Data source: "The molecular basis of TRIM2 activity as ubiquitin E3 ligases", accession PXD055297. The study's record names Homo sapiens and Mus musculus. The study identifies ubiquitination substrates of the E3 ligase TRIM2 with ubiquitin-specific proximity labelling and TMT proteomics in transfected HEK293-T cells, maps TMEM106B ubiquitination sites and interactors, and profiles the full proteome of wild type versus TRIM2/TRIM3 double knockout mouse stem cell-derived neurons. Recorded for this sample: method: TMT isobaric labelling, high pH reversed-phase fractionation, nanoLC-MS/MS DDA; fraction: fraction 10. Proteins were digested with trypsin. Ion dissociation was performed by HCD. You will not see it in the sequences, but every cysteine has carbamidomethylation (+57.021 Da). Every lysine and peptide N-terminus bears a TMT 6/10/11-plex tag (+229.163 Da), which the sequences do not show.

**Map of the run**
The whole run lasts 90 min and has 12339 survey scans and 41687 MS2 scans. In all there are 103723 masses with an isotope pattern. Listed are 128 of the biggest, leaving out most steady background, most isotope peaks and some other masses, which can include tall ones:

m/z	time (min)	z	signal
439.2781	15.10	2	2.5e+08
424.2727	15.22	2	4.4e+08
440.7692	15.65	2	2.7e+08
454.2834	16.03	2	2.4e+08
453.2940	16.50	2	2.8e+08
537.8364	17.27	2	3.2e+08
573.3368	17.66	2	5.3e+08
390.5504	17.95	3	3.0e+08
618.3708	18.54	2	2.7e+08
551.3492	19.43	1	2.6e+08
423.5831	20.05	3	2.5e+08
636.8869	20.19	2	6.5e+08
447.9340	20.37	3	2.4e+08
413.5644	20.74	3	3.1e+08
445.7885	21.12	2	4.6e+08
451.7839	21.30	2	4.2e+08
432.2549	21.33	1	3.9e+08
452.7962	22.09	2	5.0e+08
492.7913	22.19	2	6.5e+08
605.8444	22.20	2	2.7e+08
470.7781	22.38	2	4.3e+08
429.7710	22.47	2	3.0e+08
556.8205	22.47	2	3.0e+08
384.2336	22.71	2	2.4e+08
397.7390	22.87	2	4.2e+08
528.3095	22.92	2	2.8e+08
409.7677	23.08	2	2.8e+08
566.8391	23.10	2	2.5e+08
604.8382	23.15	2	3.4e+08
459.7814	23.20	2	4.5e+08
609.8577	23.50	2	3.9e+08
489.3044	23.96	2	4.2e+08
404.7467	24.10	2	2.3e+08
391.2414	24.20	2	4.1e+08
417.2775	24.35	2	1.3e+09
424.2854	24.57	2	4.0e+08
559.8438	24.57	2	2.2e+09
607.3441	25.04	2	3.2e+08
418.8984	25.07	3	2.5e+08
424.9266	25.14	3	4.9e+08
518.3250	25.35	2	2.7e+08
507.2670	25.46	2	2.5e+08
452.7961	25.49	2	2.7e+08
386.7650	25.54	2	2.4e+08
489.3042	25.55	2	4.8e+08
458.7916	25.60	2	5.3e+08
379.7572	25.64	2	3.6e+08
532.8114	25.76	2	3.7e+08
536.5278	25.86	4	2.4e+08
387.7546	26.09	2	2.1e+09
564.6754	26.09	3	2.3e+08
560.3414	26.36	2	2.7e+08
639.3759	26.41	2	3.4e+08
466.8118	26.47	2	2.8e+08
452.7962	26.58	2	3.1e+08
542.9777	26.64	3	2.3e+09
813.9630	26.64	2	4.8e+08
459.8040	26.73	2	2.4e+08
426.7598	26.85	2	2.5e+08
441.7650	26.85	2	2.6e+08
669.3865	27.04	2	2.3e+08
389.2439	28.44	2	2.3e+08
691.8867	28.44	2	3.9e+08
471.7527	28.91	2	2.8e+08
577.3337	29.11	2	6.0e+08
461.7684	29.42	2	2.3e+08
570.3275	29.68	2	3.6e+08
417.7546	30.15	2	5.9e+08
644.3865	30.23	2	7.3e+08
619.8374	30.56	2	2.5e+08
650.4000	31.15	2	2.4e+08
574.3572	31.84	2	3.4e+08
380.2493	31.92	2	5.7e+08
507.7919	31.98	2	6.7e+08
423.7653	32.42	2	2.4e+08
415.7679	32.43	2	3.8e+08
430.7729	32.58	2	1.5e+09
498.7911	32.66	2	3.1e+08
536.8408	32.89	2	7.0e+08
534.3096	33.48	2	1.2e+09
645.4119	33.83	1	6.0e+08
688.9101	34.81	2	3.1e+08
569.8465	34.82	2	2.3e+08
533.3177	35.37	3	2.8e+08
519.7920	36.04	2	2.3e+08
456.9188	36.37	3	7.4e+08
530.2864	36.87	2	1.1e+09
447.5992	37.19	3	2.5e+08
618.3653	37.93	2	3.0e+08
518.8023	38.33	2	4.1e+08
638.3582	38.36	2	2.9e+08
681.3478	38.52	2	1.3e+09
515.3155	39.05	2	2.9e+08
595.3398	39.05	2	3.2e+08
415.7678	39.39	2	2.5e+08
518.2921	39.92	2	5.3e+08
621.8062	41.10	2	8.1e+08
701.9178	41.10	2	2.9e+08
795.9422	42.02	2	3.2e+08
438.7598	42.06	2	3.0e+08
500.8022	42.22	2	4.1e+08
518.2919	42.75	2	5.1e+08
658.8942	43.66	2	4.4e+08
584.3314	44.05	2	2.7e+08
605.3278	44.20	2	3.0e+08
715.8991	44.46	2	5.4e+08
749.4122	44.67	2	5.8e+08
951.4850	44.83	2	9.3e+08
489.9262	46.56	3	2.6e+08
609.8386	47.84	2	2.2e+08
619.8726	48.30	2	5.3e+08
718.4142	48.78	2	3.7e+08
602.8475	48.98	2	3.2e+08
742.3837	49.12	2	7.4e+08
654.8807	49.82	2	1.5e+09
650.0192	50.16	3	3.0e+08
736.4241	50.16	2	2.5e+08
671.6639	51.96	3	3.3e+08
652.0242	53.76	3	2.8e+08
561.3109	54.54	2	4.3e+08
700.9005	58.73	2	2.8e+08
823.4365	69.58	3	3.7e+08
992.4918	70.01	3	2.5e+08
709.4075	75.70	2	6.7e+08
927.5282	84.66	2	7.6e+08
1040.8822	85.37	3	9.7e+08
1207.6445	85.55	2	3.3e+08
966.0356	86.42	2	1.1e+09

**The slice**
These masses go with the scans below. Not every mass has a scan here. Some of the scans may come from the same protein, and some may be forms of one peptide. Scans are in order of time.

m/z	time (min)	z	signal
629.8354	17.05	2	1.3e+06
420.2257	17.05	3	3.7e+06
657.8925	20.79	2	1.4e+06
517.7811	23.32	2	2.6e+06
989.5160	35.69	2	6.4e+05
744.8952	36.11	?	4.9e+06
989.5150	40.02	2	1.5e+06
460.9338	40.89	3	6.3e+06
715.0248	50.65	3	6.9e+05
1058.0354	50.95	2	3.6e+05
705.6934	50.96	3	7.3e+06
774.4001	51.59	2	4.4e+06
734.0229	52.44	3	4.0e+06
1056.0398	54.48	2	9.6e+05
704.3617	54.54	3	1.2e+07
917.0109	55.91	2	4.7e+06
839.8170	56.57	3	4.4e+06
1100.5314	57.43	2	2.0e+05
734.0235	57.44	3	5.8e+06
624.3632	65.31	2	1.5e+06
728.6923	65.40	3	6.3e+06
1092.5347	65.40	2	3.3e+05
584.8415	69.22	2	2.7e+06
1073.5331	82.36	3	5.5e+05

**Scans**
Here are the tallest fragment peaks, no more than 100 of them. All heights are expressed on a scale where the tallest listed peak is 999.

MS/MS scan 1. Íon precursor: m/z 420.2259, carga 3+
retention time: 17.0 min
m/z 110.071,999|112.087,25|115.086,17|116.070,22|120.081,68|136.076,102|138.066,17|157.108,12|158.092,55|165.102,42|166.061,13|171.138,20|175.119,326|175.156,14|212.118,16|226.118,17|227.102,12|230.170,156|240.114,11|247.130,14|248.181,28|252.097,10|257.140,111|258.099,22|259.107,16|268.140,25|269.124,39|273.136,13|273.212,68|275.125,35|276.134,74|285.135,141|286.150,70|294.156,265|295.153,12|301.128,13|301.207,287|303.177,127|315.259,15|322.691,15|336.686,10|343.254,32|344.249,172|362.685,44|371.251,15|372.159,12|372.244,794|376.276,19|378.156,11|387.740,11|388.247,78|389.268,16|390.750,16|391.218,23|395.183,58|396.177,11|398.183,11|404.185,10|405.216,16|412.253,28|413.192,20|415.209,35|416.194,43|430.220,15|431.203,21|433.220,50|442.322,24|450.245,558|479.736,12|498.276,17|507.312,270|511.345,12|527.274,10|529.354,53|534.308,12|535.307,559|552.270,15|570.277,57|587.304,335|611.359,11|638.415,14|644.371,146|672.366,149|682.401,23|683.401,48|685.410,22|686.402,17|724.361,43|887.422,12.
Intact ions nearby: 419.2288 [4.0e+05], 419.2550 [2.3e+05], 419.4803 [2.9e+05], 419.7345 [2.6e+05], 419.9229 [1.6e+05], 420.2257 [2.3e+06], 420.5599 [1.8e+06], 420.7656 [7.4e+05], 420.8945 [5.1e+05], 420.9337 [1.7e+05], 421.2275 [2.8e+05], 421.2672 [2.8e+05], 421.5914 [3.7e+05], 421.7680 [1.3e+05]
Sequence: AAYHHFQR, 99%
Protein: Histone deacetylase complex subunit SAP130 (Sap130, Q8BIH0)
Annotated peaks:
110.071,Imm-H
112.087,Imm-R-NH3
120.081,Imm-F
136.076,Imm-Y
157.108,y1-H2O
158.092,y1-NH3
175.119,y1
230.170,tag ion
247.130,int. HH-CO
257.140,int. HF-CO
273.136,int. YH-CO
273.212,a1
275.125,int. HH
276.134,int. FQ
285.135,int. HF
286.150,y2-NH3
294.156,y4++
301.128,int. YH
301.207,b1
303.177,y2
336.686,b4++
344.249,a2
362.685,y5++
372.244,b2
405.216,b5++
413.192,int. HFQ
433.220,y3-NH3
450.245,y3
479.736,y7++
507.312,a3
535.307,b3
570.277,y4-NH3
587.304,y4
644.371,a4
672.366,b4
724.361,y5
887.422,y6

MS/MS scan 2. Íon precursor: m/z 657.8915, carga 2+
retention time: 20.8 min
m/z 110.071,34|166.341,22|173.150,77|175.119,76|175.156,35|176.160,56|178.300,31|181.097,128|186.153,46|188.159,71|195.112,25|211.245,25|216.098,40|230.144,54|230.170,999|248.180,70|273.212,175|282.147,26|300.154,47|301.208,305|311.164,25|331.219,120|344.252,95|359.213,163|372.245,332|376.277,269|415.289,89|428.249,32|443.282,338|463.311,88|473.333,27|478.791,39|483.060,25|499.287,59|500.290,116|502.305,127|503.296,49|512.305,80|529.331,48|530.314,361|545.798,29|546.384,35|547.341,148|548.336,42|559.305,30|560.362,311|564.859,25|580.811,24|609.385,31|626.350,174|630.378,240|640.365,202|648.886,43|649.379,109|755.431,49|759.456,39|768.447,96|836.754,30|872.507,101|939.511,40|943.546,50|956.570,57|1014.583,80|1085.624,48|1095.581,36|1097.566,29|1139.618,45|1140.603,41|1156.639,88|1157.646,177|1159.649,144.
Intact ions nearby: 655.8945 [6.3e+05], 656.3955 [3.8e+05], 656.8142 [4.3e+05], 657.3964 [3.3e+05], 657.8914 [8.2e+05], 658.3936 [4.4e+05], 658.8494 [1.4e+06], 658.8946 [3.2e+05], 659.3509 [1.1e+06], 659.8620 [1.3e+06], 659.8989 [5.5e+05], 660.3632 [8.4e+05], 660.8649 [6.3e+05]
Sequence: AAASQPPSK, 99%
Protein: Splicing factor 3B subunit 1 (Sf3b1, Q99NB9)
Annotated peaks:
195.112,int. PP
216.098,int. SQ
230.170,tag ion
273.212,a1
282.147,int. PPS
301.208,b1
344.252,a2
372.245,b2
376.277,y1
415.289,a3
443.282,b3
463.311,y2
512.305,b4-H2O
530.314,b4
560.362,y3
640.365,b5-H2O
648.886,prec-H2O++
649.379,prec-NH3++
755.431,b6
768.447,y5-NH3
872.507,y6
939.511,b8
943.546,y7
1014.583,y8

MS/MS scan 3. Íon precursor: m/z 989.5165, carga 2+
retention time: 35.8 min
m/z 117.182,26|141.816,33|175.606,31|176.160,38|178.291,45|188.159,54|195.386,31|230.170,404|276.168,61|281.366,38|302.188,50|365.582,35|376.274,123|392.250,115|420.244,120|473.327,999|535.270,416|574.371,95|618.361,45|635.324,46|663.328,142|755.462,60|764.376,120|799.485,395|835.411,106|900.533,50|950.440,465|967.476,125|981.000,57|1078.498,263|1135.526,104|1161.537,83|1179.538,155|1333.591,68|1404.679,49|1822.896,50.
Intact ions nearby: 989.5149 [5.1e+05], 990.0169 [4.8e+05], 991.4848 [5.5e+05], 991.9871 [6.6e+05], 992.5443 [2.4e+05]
Sequence: W(+3.99)DQTADQTPGATPK, 90%
Protein: Splicing factor 3B subunit 1 (Sf3b1, Q99NB9)
Annotated peaks:
230.170,tag ion
376.274,y1
392.250,a1
420.244,b1
473.327,y2
535.270,b2
574.371,y3
663.328,b3
764.376,b4
799.485,y6
835.411,b5
900.533,y7
950.440,b6
981.000,prec-NH3++
1078.498,b7
1161.537,b8-H2O
1179.538,b8

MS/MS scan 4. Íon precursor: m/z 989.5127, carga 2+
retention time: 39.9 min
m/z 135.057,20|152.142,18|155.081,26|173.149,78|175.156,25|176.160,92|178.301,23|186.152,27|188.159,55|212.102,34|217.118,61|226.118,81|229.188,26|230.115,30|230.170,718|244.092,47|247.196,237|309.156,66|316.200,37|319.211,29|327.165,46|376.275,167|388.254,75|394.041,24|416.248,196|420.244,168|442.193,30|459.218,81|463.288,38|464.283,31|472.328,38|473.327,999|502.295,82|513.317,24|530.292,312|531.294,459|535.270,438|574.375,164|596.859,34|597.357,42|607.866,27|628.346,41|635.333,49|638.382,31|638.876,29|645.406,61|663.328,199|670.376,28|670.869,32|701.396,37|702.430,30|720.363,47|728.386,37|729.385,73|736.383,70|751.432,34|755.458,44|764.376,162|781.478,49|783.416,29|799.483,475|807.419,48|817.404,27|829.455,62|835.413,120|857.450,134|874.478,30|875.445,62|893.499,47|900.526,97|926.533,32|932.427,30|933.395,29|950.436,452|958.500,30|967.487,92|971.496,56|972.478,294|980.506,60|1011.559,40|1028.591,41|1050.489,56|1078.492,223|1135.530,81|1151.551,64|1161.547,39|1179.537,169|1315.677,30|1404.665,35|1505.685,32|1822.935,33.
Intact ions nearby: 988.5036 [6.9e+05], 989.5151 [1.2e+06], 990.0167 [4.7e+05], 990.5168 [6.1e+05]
The same precursor as scan 3, but 4 min later. Recurring here: that scan's b6, b7, b8, y1, y2, y3, y6 and y7.
Sequence: W(+3.99)DQTADQTPGATPK, 90%
Protein: Splicing factor 3B subunit 1 (Sf3b1, Q99NB9)
Annotated peaks:
155.081,int. PG
212.102,int. QT-H2O
226.118,int. PGA
230.115,int. QT
230.170,tag ion
244.092,int. DQ
309.156,int. QTP-H2O
327.165,int. QTP
376.275,y1
420.244,b1
442.193,int. DQTP
473.327,y2
535.270,b2
574.375,y3
635.333,a3
645.406,y4
663.328,b3
702.430,y5
736.383,a4
764.376,b4
781.478,y6-H2O
799.483,y6
807.419,a5
817.404,b5-H2O
835.413,b5
900.526,y7
932.427,b6-H2O
950.436,b6
980.506,prec-H2O++
1011.559,y8-NH3
1028.591,y8
1078.492,b7
1151.551,a8
1161.547,b8-H2O
1179.537,b8
1404.665,b11
1505.685,b12

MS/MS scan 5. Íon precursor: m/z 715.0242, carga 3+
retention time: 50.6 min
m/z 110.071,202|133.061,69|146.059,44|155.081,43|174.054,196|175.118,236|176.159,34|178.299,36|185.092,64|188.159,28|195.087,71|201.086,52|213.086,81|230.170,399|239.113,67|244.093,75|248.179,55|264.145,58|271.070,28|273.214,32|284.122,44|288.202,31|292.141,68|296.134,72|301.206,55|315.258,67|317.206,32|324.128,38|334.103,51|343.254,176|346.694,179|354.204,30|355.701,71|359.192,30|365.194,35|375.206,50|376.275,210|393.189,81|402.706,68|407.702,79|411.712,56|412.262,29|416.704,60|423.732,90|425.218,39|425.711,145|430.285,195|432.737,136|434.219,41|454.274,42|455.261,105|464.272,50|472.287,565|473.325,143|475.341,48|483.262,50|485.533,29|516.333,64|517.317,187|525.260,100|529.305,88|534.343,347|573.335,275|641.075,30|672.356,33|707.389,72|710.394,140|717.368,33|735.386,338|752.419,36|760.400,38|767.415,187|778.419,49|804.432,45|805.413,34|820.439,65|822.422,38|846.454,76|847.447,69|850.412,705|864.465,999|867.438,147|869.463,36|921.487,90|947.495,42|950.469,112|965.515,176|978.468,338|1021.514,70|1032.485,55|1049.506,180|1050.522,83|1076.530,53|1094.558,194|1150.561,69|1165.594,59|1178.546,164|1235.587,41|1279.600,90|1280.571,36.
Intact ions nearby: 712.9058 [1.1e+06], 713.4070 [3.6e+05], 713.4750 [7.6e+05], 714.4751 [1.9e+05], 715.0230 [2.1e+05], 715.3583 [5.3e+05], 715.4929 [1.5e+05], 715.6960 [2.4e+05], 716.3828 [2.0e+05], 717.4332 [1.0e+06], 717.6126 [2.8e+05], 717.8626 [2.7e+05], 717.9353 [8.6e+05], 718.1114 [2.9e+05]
Sequence: LSSW(+31.99)DQAETPGHTPSLR, 90%
Protein: Splicing factor 3B subunit 1 (Sf3b1, Q99NB9)
Annotated peaks:
110.071,Imm-H
155.081,int. PG
175.118,y1
185.092,int. PS
195.087,int. GH
201.086,int. AE
230.170,tag ion
239.113,int. HT
244.093,int. DQ
288.202,y2
292.141,int. PGH
296.134,int. GHT
315.258,a1
334.103,int. W(+31.99)D
343.254,b1
346.694,y6-H2O++
355.701,y6++
375.206,y7-H2O++
393.189,int. TPGH
423.732,y8-H2O++
430.285,b2
432.737,y8++
454.274,y4-H2O
455.261,y4-NH3
472.287,y4
483.262,y9++
517.317,b3
573.335,y5
707.389,a4
710.394,y6
735.386,b4
767.415,y7
822.422,a5
846.454,y8-H2O
847.447,y8-NH3
850.412,b5
864.465,y8
947.495,y9-H2O
965.515,y9
978.468,b6
1021.514,a7
1032.485,b7-NH3
1049.506,b7
1094.558,y10
1150.561,a8
1165.594,y11
1178.546,b8
1279.600,b9

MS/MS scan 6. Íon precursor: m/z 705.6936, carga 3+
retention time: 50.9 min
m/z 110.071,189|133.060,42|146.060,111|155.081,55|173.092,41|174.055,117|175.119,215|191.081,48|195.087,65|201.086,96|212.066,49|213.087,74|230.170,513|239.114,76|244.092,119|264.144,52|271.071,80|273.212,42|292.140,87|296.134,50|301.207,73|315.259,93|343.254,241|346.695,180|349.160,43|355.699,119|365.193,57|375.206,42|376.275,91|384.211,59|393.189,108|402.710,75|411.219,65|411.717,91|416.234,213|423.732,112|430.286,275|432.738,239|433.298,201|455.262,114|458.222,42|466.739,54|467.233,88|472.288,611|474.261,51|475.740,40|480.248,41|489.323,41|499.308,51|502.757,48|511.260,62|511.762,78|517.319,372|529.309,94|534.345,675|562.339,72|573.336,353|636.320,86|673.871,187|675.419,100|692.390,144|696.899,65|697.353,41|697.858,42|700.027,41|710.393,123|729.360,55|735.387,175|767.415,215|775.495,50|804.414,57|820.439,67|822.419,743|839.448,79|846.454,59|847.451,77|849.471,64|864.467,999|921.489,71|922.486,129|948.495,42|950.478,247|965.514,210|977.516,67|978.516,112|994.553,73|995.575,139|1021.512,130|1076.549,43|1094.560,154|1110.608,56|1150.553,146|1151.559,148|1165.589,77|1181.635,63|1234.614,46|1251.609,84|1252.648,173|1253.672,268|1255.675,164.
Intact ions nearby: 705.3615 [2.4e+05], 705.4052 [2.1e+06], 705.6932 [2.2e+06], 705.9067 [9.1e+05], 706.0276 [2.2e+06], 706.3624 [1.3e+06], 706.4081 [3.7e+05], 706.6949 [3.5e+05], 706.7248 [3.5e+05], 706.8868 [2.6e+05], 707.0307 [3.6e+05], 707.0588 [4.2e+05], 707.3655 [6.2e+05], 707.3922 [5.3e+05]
Against scan 5, the neutral mass is about 27.99 Da lighter. Recurring here: scan 5's y6, y6++, y7, y8, y8++, y9, y10 and y11. Moved by the same mass: scan 5's b5 to 822.419, b6 to 950.478, b7 to 1021.512, b8 to 1150.553, b9 to 1251.609.
Sequence: LSSW(+3.99)DQAETPGHTPSLR, 90%
Protein: Splicing factor 3B subunit 1 (Sf3b1, Q99NB9)
Annotated peaks:
110.071,Imm-H
155.081,int. PG
173.092,int. AE-CO
175.119,y1
195.087,int. GH
201.086,int. AE
230.170,tag ion
239.114,int. HT
244.092,int. DQ
292.140,int. PGH
296.134,int. GHT
315.259,a1
343.254,b1
346.695,y6-H2O++
355.699,y6++
375.206,y7-H2O++
384.211,y7++
393.189,int. TPGH
423.732,y8-H2O++
430.286,b2
432.738,y8++
455.262,y4-NH3
472.288,y4
474.261,y9-H2O++
489.323,a3
499.308,b3-H2O
517.319,b3
573.336,y5
692.390,y6-H2O
710.393,y6
767.415,y7
804.414,b5-H2O
822.419,b5
846.454,y8-H2O
864.467,y8
922.486,a6
948.495,y9-NH3
950.478,b6
965.514,y9
1021.512,b7
1076.549,y10-H2O
1094.560,y10
1150.553,b8
1151.559,b8 isotope
1165.589,y11
1251.609,b9

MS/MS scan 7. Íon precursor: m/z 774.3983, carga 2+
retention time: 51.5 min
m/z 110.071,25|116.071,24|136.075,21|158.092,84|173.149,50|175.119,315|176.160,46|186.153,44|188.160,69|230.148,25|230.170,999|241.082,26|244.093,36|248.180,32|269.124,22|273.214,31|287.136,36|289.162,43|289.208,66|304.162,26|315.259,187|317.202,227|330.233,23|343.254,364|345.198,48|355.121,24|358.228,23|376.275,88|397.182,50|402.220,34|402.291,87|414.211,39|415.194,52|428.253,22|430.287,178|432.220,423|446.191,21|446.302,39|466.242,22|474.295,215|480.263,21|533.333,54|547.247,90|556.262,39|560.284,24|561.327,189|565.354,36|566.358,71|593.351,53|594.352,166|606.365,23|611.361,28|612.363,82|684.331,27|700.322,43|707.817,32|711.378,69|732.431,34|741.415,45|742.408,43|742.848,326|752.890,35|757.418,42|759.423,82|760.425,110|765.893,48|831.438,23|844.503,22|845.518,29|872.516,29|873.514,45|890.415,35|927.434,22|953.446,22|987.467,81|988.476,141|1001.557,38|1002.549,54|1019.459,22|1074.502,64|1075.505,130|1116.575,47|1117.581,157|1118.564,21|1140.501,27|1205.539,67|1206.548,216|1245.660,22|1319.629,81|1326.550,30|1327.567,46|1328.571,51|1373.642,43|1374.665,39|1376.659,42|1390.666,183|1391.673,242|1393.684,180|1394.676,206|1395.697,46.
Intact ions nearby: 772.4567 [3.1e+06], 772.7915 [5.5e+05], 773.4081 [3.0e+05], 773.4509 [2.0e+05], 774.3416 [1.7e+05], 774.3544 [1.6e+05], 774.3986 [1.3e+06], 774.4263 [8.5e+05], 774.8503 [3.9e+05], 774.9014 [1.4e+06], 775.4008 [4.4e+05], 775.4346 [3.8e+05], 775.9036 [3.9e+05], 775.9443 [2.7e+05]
Sequence: LMSPTLEDQER, 99%
Protein: Splicing factor 3B subunit 1 (Sf3b1, Q99NB9)
Annotated peaks:
158.092,y1-NH3
175.119,y1
230.170,tag ion
287.136,y2-NH3
304.162,y2
315.259,a1
343.254,b1
414.211,y3-H2O
415.194,y3-NH3
432.220,y3
446.302,a2
474.295,b2
533.333,a3
547.247,y4
556.262,int. PTLED
561.327,b3
741.415,b5-H2O
759.423,b5
765.893,prec-NH3++
872.516,b6
890.415,y7
987.467,y8
1001.557,b7
1074.502,y9
1116.575,b8
1205.539,y10

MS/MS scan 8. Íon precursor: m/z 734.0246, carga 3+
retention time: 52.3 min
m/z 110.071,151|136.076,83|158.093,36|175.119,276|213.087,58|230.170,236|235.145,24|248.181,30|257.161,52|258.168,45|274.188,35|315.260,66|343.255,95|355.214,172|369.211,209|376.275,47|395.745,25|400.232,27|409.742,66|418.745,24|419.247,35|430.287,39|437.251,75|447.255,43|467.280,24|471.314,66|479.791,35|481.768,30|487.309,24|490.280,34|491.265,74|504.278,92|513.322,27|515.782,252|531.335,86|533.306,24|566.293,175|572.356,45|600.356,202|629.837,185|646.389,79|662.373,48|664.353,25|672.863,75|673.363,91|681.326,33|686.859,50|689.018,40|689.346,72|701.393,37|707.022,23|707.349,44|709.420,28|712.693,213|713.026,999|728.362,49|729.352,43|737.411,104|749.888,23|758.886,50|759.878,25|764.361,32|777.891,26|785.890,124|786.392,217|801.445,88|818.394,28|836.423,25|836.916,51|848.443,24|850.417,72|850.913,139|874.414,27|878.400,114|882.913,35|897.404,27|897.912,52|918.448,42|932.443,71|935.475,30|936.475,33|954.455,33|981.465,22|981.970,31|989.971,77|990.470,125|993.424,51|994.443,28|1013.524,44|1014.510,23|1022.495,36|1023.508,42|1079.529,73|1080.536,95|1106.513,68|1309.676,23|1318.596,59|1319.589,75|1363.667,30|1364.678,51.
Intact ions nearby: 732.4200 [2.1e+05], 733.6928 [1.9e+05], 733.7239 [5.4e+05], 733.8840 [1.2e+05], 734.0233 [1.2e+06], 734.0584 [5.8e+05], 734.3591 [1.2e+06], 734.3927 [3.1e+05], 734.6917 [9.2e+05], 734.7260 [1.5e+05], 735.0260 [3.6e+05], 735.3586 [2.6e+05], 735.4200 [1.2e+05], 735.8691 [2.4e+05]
Sequence: ISTMRPDIDNM(+15.99)DEYVR, 99%
Protein: Splicing factor 3B subunit 1 (Sf3b1, Q99NB9)
Annotated peaks:
136.076,Imm-Y
158.093,y1-NH3
175.119,y1
230.170,tag ion
257.161,y2-NH3
274.188,y2
315.260,a1
343.255,b1
409.742,b5++
430.287,b2
437.251,y3
513.322,b3-H2O
515.782,b7++
531.335,b3
566.293,y4
629.837,b9++
662.373,b4
681.326,y5
686.859,b10++
712.693,prec-CH4SO+++
764.361,y6-CH4SO
801.445,b5-NH3
878.400,y7-CH4SO
993.424,y8-CH4SO
1013.524,b7-NH3
1106.513,y9-CH4SO
1318.596,y11-CH4SO
1319.589,y11-CH4SO isotope

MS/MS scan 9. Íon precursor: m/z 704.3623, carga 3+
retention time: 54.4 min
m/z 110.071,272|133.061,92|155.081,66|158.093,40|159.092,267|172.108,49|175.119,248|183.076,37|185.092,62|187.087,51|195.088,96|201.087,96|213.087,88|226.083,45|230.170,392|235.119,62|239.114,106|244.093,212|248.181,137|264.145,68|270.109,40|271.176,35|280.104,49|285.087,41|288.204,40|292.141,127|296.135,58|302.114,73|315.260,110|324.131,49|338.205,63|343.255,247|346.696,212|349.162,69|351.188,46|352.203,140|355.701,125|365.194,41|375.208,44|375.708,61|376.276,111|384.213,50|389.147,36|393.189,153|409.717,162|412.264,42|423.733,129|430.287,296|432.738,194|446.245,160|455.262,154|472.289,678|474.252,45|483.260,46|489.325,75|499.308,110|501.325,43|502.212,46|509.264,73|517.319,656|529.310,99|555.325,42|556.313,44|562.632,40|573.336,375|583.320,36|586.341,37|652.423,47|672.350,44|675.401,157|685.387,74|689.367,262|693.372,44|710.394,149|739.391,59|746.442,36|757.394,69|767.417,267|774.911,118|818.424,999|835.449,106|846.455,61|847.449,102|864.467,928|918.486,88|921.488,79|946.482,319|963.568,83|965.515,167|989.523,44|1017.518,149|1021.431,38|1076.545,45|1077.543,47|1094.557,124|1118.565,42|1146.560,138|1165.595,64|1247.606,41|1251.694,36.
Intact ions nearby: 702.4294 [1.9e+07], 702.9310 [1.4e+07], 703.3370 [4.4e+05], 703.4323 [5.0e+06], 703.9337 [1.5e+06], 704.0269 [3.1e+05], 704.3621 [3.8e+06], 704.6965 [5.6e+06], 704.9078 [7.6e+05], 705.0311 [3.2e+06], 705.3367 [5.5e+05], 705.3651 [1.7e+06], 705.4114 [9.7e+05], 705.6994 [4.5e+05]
Relative to scan 6, the neutral mass is about 3.99 Da lighter. Shared peaks include that scan's y6++, y7, y7++, y8, y8++, y9, y10 and y11. Shifted by that mass: scan 6's b5 to 818.424, b6 to 946.482, b7 to 1017.518, b8 to 1146.560, b9 to 1247.606.
Sequence: LSSWDQAETPGHTPSLR, 99%
Protein: Splicing factor 3B subunit 1 (Sf3b1, Q99NB9)
Annotated peaks:
110.071,Imm-H
155.081,int. PG
158.093,y1-NH3
159.092,Imm-W
175.119,y1
183.076,int. AE-H2O
185.092,int. PS
195.088,int. GH
201.087,int. AE
230.170,tag ion
239.114,int. HT
244.093,int. DQ
271.176,y2-NH3
288.204,y2
292.141,int. PGH
296.135,int. GHT
302.114,int. WD
315.260,a1
343.255,b1
346.696,y6-H2O++
355.701,y6++
375.208,y7-H2O++
384.213,y7++
389.147,int. SWD
393.189,int. TPGH
423.733,y8-H2O++
430.287,b2
432.738,y8++
455.262,y4-NH3
472.289,y4
474.252,y9-H2O++
483.260,y9++
489.325,a3
499.308,b3-H2O
517.319,b3
555.325,y5-H2O
556.313,y5-NH3
573.336,y5
685.387,b4-H2O
693.372,y6-NH3
710.394,y6
767.417,y7
818.424,b5
846.455,y8-H2O
847.449,y8-NH3
864.467,y8
918.486,a6
946.482,b6
965.515,y9
989.523,a7
1017.518,b7
1076.545,y10-H2O
1077.543,y10-NH3
1094.557,y10
1118.565,a8
1146.560,b8
1165.595,y11
1247.606,b9

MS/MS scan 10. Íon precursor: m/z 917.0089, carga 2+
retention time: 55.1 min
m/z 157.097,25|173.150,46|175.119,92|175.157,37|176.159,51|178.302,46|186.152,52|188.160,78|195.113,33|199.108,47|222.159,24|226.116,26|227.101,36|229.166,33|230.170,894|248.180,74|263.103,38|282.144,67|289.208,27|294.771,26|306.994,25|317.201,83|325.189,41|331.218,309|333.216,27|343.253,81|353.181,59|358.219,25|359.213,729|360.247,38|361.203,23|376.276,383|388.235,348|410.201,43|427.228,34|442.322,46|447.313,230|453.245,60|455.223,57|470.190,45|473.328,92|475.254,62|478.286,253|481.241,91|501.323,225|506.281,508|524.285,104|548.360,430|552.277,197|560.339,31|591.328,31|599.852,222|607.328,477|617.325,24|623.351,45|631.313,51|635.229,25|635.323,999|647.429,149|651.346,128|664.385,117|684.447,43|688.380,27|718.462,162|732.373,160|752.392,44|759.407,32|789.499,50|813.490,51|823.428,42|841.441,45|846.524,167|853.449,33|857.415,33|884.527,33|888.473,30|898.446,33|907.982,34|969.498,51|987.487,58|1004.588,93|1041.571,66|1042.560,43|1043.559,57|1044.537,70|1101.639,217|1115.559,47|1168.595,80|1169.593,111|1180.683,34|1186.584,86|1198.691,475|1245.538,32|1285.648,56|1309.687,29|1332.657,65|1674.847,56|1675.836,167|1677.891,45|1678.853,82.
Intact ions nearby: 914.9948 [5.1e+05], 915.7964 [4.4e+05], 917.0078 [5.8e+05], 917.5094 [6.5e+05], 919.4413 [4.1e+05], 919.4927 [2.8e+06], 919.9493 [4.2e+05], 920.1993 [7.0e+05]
Sequence: EFEPPSAGAAVTAK, 99%
Protein: Endoplasmic reticulum junction formation protein lunapark (Lnpk, Q7TQ95)
Annotated peaks:
195.113,int. PP
199.108,int. EP-CO
227.101,int. EP
230.170,tag ion
282.144,int. PPS
331.218,a1
353.181,int. PPSA
359.213,b1
376.276,y1
410.201,int. PPSAG
447.313,y2
455.223,int. PSAGAA
478.286,a2
481.241,int. PPSAGA
506.281,b2
548.360,y3
599.852,y11++
607.328,a3
617.325,b3-H2O
635.323,b3
647.429,y4
664.385,y12++
718.462,y5
732.373,b4
789.499,y6
846.524,y7
898.446,b6-H2O
969.498,b7-H2O
987.487,b7
1004.588,y9
1044.537,b8
1101.639,y10
1115.559,b9
1168.595,b10-H2O
1169.593,b10-H2O isotope
1180.683,y11-H2O
1186.584,b10
1198.691,y11
1285.648,b11

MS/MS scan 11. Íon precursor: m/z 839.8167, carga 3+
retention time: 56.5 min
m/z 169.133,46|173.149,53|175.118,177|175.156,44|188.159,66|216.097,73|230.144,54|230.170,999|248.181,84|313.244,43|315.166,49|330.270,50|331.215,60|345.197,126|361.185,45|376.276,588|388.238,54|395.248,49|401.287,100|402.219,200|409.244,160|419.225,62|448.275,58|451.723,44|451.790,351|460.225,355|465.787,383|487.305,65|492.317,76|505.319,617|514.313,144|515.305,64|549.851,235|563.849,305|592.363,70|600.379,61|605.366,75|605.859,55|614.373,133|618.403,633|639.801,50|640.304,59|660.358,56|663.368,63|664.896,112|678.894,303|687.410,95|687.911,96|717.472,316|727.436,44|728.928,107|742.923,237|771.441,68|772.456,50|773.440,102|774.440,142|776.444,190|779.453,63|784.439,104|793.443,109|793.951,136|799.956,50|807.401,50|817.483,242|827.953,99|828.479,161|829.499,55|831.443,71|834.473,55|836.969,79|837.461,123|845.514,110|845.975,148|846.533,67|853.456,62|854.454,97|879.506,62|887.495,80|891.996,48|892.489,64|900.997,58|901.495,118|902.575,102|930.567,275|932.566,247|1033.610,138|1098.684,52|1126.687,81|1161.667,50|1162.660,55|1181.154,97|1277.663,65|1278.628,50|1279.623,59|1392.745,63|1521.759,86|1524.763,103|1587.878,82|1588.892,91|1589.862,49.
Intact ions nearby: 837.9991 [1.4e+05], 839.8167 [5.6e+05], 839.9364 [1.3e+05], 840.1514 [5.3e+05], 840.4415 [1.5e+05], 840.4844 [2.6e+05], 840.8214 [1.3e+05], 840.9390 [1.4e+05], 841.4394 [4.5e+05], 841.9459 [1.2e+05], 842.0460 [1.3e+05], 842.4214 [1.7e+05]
Sequence: DDKIPVTEQTSQVIEK, 99%
Protein: Endoplasmic reticulum junction formation protein lunapark (Lnpk, Q7TQ95)
Annotated peaks:
216.097,int. SQ
230.170,tag ion
315.166,int. SQV
345.197,b1
376.276,y1
409.244,b3++
460.225,b2
465.787,b4++
487.305,y2-H2O
505.319,y2
514.313,b5++
563.849,b6++
605.366,b7-H2O++
605.859,b7-NH3++
614.373,b7++
618.403,y3
678.894,b8++
717.472,y4
742.923,b9++
784.439,b10-H2O++
793.443,b10++
793.951,b10++ isotope
817.483,b3
827.953,b11-H2O++
836.969,b11++
891.996,b12-H2O++
900.997,b12++
901.495,b12++ isotope
902.575,a4
930.567,b4
932.566,y6
1033.610,y7
1126.687,b6
1161.667,y8
1162.660,y8 isotope
1587.878,y12
1588.892,y12 isotope

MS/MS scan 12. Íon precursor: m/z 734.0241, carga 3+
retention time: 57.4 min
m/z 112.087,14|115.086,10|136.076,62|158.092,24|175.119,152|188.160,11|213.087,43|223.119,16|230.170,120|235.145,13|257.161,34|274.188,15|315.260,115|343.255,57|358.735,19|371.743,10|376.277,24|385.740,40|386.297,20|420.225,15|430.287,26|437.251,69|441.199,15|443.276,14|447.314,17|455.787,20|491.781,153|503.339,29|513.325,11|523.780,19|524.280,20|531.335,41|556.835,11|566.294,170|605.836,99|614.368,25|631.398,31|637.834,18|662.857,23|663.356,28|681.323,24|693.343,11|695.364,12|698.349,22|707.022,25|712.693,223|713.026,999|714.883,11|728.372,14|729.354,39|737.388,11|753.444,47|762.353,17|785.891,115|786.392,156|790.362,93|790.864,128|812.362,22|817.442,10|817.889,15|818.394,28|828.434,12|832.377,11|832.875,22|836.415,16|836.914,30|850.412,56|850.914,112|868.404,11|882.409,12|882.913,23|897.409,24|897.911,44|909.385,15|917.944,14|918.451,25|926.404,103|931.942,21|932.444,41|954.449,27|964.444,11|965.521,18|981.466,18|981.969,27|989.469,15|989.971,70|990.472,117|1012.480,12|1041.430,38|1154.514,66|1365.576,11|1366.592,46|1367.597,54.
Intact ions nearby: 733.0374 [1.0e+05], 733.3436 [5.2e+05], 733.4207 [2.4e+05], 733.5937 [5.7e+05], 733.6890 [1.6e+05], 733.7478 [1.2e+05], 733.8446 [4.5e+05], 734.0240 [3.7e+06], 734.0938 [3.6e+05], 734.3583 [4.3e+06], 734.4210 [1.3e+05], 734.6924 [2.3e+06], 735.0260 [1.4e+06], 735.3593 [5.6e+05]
The same precursor as scan 8, but 5 min later. A modification may sit on another residue here, which would move the fragments between the two sites. Shared peaks include scan 8's b1, b2, b3, y1, y2, y3, y4 and y5.
Sequence: ISTM(+15.99)RPDIDNMDEYVR, 99%
Protein: Splicing factor 3B subunit 1 (Sf3b1, Q99NB9)
Annotated peaks:
112.087,Imm-R-NH3
136.076,Imm-Y
158.092,y1-NH3
175.119,y1
230.170,tag ion
257.161,y2-NH3
274.188,y2
315.260,a1
343.255,b1
420.225,y3-NH3
430.287,b2
437.251,y3
441.199,int. PDID
503.339,a3
513.325,b3-H2O
523.780,b7++
524.280,b7++ isotope
531.335,b3
566.294,y4
614.368,b4-CH4SO
637.834,b9++
681.323,y5
712.693,prec-CH4SO+++
812.362,y6
817.442,b5-NH3
817.889,b12++
818.394,b12++ isotope
882.409,b13++
882.913,b13++ isotope
909.385,y7-NH3
926.404,y7
1041.430,y8
1154.514,y9
1366.592,y11
1367.597,y11 isotope

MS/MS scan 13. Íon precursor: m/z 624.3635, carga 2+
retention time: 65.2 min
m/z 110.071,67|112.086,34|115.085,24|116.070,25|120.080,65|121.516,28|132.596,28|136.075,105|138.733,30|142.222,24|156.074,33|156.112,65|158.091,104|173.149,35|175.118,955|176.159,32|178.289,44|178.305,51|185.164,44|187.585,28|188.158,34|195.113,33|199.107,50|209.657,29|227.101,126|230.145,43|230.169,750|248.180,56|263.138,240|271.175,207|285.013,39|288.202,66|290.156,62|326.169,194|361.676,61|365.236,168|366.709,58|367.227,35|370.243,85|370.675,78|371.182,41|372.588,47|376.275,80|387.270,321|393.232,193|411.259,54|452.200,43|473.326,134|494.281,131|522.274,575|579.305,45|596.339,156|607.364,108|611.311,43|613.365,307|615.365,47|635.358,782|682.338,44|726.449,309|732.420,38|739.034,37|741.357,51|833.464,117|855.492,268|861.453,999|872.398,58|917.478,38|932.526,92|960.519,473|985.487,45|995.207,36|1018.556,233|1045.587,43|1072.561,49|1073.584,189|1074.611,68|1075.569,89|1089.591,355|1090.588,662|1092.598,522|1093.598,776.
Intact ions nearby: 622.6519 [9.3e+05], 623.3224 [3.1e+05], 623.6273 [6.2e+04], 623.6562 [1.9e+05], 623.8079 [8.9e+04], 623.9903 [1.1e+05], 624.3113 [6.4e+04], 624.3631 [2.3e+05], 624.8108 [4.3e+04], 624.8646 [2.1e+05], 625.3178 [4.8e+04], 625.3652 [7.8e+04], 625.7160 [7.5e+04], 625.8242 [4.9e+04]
Sequence: YELPEVIR, 99%
Protein: Sodium-coupled neutral amino acid transporter 4 (Slc38a4, Q8R1S9)
Annotated peaks:
112.086,Imm-R-NH3
136.075,Imm-Y
158.091,y1-NH3
175.118,y1
199.107,int. PE-CO
227.101,int. PE
230.169,tag ion
271.175,y2-NH3
288.202,y2
326.169,int. PEV
365.236,a1
370.243,y3-NH3
387.270,y3
393.232,b1
494.281,a2
522.274,b2
596.339,y5-NH3
607.364,a3
613.365,y5
635.358,b3
726.449,y6
855.492,y7
861.453,b5
932.526,a6
960.519,b6

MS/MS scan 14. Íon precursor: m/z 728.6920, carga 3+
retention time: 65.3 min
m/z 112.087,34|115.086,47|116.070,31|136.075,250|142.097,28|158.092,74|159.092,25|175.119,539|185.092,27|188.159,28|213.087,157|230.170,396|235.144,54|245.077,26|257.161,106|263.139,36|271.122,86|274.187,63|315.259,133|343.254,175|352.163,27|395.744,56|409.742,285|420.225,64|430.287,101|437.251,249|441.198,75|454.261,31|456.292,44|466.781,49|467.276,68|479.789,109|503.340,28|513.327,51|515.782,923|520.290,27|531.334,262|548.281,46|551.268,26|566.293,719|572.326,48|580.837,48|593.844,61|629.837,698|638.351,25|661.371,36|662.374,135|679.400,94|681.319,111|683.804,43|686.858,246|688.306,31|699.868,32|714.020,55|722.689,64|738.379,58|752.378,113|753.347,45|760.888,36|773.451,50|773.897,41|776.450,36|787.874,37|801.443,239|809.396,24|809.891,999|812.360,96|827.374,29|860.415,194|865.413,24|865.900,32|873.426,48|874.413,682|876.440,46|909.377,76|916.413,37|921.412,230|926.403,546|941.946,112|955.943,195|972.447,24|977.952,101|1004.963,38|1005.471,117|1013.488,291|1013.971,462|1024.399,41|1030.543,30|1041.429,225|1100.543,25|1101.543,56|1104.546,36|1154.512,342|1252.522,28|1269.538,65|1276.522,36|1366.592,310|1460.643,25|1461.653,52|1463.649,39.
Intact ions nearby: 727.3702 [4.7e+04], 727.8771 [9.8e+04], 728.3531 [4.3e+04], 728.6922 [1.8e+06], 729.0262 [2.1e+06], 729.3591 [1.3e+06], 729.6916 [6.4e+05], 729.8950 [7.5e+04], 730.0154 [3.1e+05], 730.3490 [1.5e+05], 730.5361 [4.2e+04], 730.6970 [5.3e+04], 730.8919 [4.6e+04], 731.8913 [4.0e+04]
Compared with scan 12, this peptide measures about 16.00 Da lighter. Shared peaks include that scan's y3, y4, y5, y6, y7, y8, y9 and y11. Shifted by that mass, divided by the ion's charge: scan 12's b7++ to 515.782, b9++ to 629.837, b12++ to 809.891, b13++ to 874.413.
Sequence: ISTMRPDIDNMDEYVR, 99%
Protein: Splicing factor 3B subunit 1 (Sf3b1, Q99NB9)
Annotated peaks:
112.087,Imm-R-NH3
136.075,Imm-Y
158.092,y1-NH3
175.119,y1
185.092,int. PD-CO
213.087,int. PD
230.170,tag ion
235.144,int. YV-CO
245.077,int. DE
257.161,y2-NH3
263.139,int. YV
274.187,y2
315.259,a1
343.254,b1
409.742,b5++
420.225,y3-NH3
430.287,b2
437.251,y3
441.198,int. PDID
503.340,a3
513.327,b3-H2O
515.782,b7++
531.334,b3
548.281,y4-H2O
566.293,y4
572.326,b8++
629.837,b9++
662.374,b4
681.319,y5
683.804,y11++
686.858,b10++
722.689,prec-H2O+++
752.378,b11++
801.443,b5-NH3
809.891,b12++
812.360,y6
827.374,y13++
865.413,b13-H2O++
865.900,b13-NH3++
874.413,b13++
909.377,y7-NH3
921.412,y15++
926.403,y7
955.943,b14++
1005.471,b15++
1024.399,y8-NH3
1041.429,y8
1154.512,y9
1252.522,y10-NH3
1269.538,y10
1366.592,y11

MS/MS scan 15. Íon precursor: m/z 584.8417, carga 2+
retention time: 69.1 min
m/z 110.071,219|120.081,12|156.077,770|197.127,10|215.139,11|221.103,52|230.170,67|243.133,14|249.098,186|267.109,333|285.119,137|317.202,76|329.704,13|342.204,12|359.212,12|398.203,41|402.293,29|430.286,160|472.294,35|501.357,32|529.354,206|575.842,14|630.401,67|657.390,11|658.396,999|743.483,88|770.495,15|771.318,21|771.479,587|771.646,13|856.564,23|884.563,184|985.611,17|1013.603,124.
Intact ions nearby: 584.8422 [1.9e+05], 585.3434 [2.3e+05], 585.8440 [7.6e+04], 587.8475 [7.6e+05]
Sequence: SLVEIIEH, 99%
Protein: Splicing factor 3B subunit 1 (Sf3b1, Q99NB9)
Annotated peaks:
110.071,Imm-H
156.077,y1
215.139,int. EI-CO
230.170,tag ion
243.133,int. EI
267.109,y2-H2O
285.119,y2
317.202,b1
342.204,int. LVE
398.203,y3
402.293,a2
430.286,b2
501.357,a3
529.354,b3
575.842,prec-H2O++
630.401,a4
658.396,b4
743.483,a5
771.479,b5
856.564,a6
884.563,b6
985.611,a7
1013.603,b7

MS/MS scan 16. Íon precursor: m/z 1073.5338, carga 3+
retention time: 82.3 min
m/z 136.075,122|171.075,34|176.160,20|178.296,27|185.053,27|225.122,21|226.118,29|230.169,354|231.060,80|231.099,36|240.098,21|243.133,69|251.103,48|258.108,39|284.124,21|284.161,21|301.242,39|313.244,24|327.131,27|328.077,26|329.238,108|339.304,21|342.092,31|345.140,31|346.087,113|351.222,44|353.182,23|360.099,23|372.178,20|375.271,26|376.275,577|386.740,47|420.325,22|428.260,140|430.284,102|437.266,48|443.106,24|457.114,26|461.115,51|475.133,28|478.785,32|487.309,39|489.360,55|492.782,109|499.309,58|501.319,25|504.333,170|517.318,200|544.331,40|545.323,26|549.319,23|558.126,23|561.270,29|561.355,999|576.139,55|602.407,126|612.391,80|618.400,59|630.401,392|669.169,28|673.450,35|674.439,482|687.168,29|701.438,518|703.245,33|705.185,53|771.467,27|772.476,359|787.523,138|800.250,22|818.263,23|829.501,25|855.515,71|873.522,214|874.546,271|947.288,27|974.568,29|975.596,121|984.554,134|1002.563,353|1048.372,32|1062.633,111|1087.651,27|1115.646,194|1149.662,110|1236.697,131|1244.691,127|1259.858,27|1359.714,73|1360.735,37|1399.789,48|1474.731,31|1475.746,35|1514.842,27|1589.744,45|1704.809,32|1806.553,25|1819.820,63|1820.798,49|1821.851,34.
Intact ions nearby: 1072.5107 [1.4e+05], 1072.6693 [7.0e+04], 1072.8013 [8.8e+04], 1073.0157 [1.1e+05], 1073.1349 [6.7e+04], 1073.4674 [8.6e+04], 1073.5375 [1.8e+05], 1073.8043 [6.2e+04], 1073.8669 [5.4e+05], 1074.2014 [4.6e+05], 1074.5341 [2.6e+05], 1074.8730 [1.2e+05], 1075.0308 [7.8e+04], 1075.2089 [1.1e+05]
Sequence: VTSIAATELEDDDDDYSSSTSLLGQK, 99%
Protein: Splicing factor 3B subunit 1 (Sf3b1, Q99NB9)
Annotated peaks:
136.075,Imm-Y
225.122,int. EL-H2O
230.169,tag ion
231.060,int. DD
231.099,int. TE
243.133,int. EL
251.103,int. YS
301.242,a1
329.238,b1
346.087,int. DDD
372.178,int. ELE
376.275,y1
430.284,b2
461.115,int. DDDD
475.133,int. EDDD
487.309,y2-NH3
499.309,b3-H2O
504.333,y2
517.318,b3
544.331,y3-NH3
561.355,y3
602.407,a4
612.391,b4-H2O
630.401,b4
674.439,y4
701.438,b5
772.476,b6
787.523,y5
855.515,b7-H2O
873.522,b7
874.546,y6
974.568,a8
975.596,y7
984.554,b8-H2O
1002.563,b8
1062.633,y8
1087.651,a9
1115.646,b9
1149.662,y9
1236.697,y10
1244.691,b10
1359.714,b11
1474.731,b12
1475.746,b12 isotope
1704.809,b14
1819.820,b15

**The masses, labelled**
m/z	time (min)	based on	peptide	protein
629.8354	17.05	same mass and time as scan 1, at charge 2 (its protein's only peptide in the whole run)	AAYHHFQR	Sap130 (rests on one peptide)
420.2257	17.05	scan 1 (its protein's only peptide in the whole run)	AAYHHFQR	Sap130 (rests on one peptide)
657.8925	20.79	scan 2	AAASQPPSK	Sf3b1
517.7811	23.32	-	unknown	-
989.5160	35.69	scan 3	W(+3.99)DQTADQTPGATPK	Sf3b1
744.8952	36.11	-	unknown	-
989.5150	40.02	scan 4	W(+3.99)DQTADQTPGATPK	Sf3b1
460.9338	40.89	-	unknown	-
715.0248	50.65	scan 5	LSSW(+31.99)DQAETPGHTPSLR	Sf3b1
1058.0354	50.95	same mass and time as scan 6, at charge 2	LSSW(+3.99)DQAETPGHTPSLR	Sf3b1
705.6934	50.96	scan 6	LSSW(+3.99)DQAETPGHTPSLR	Sf3b1
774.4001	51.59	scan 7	LMSPTLEDQER	Sf3b1
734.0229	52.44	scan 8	ISTMRPDIDNM(+15.99)DEYVR	Sf3b1
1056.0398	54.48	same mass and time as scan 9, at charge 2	LSSWDQAETPGHTPSLR	Sf3b1
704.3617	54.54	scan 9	LSSWDQAETPGHTPSLR	Sf3b1
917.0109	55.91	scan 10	EFEPPSAGAAVTAK	Lnpk
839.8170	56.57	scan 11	DDKIPVTEQTSQVIEK	Lnpk
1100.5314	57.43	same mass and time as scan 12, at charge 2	ISTM(+15.99)RPDIDNMDEYVR	Sf3b1
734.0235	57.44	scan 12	ISTM(+15.99)RPDIDNMDEYVR	Sf3b1
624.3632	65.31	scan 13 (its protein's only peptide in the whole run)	YELPEVIR	Slc38a4 (rests on one peptide)
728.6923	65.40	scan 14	ISTMRPDIDNMDEYVR	Sf3b1
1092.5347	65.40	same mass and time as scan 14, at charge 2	ISTMRPDIDNMDEYVR	Sf3b1
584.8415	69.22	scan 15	SLVEIIEH	Sf3b1
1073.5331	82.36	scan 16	VTSIAATELEDDDDDYSSSTSLLGQK	Sf3b1

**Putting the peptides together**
- Scans 2, 3, 4, 5, 6, 7, 8, 9, 12, 14, 15 and 16: 7 peptides of Splicing factor 3B subunit 1 (Sf3b1, Q99NB9). These scans cover residues 55-80, 187-195, 200-213, 215-231, 539-549, 610-625 and 685-692 of its 1304 residues.
- Scans 10 and 11: 2 peptides of Endoplasmic reticulum junction formation protein lunapark (Lnpk, Q7TQ95). These scans cover residues 148-161 and 363-378 of its 425 residues.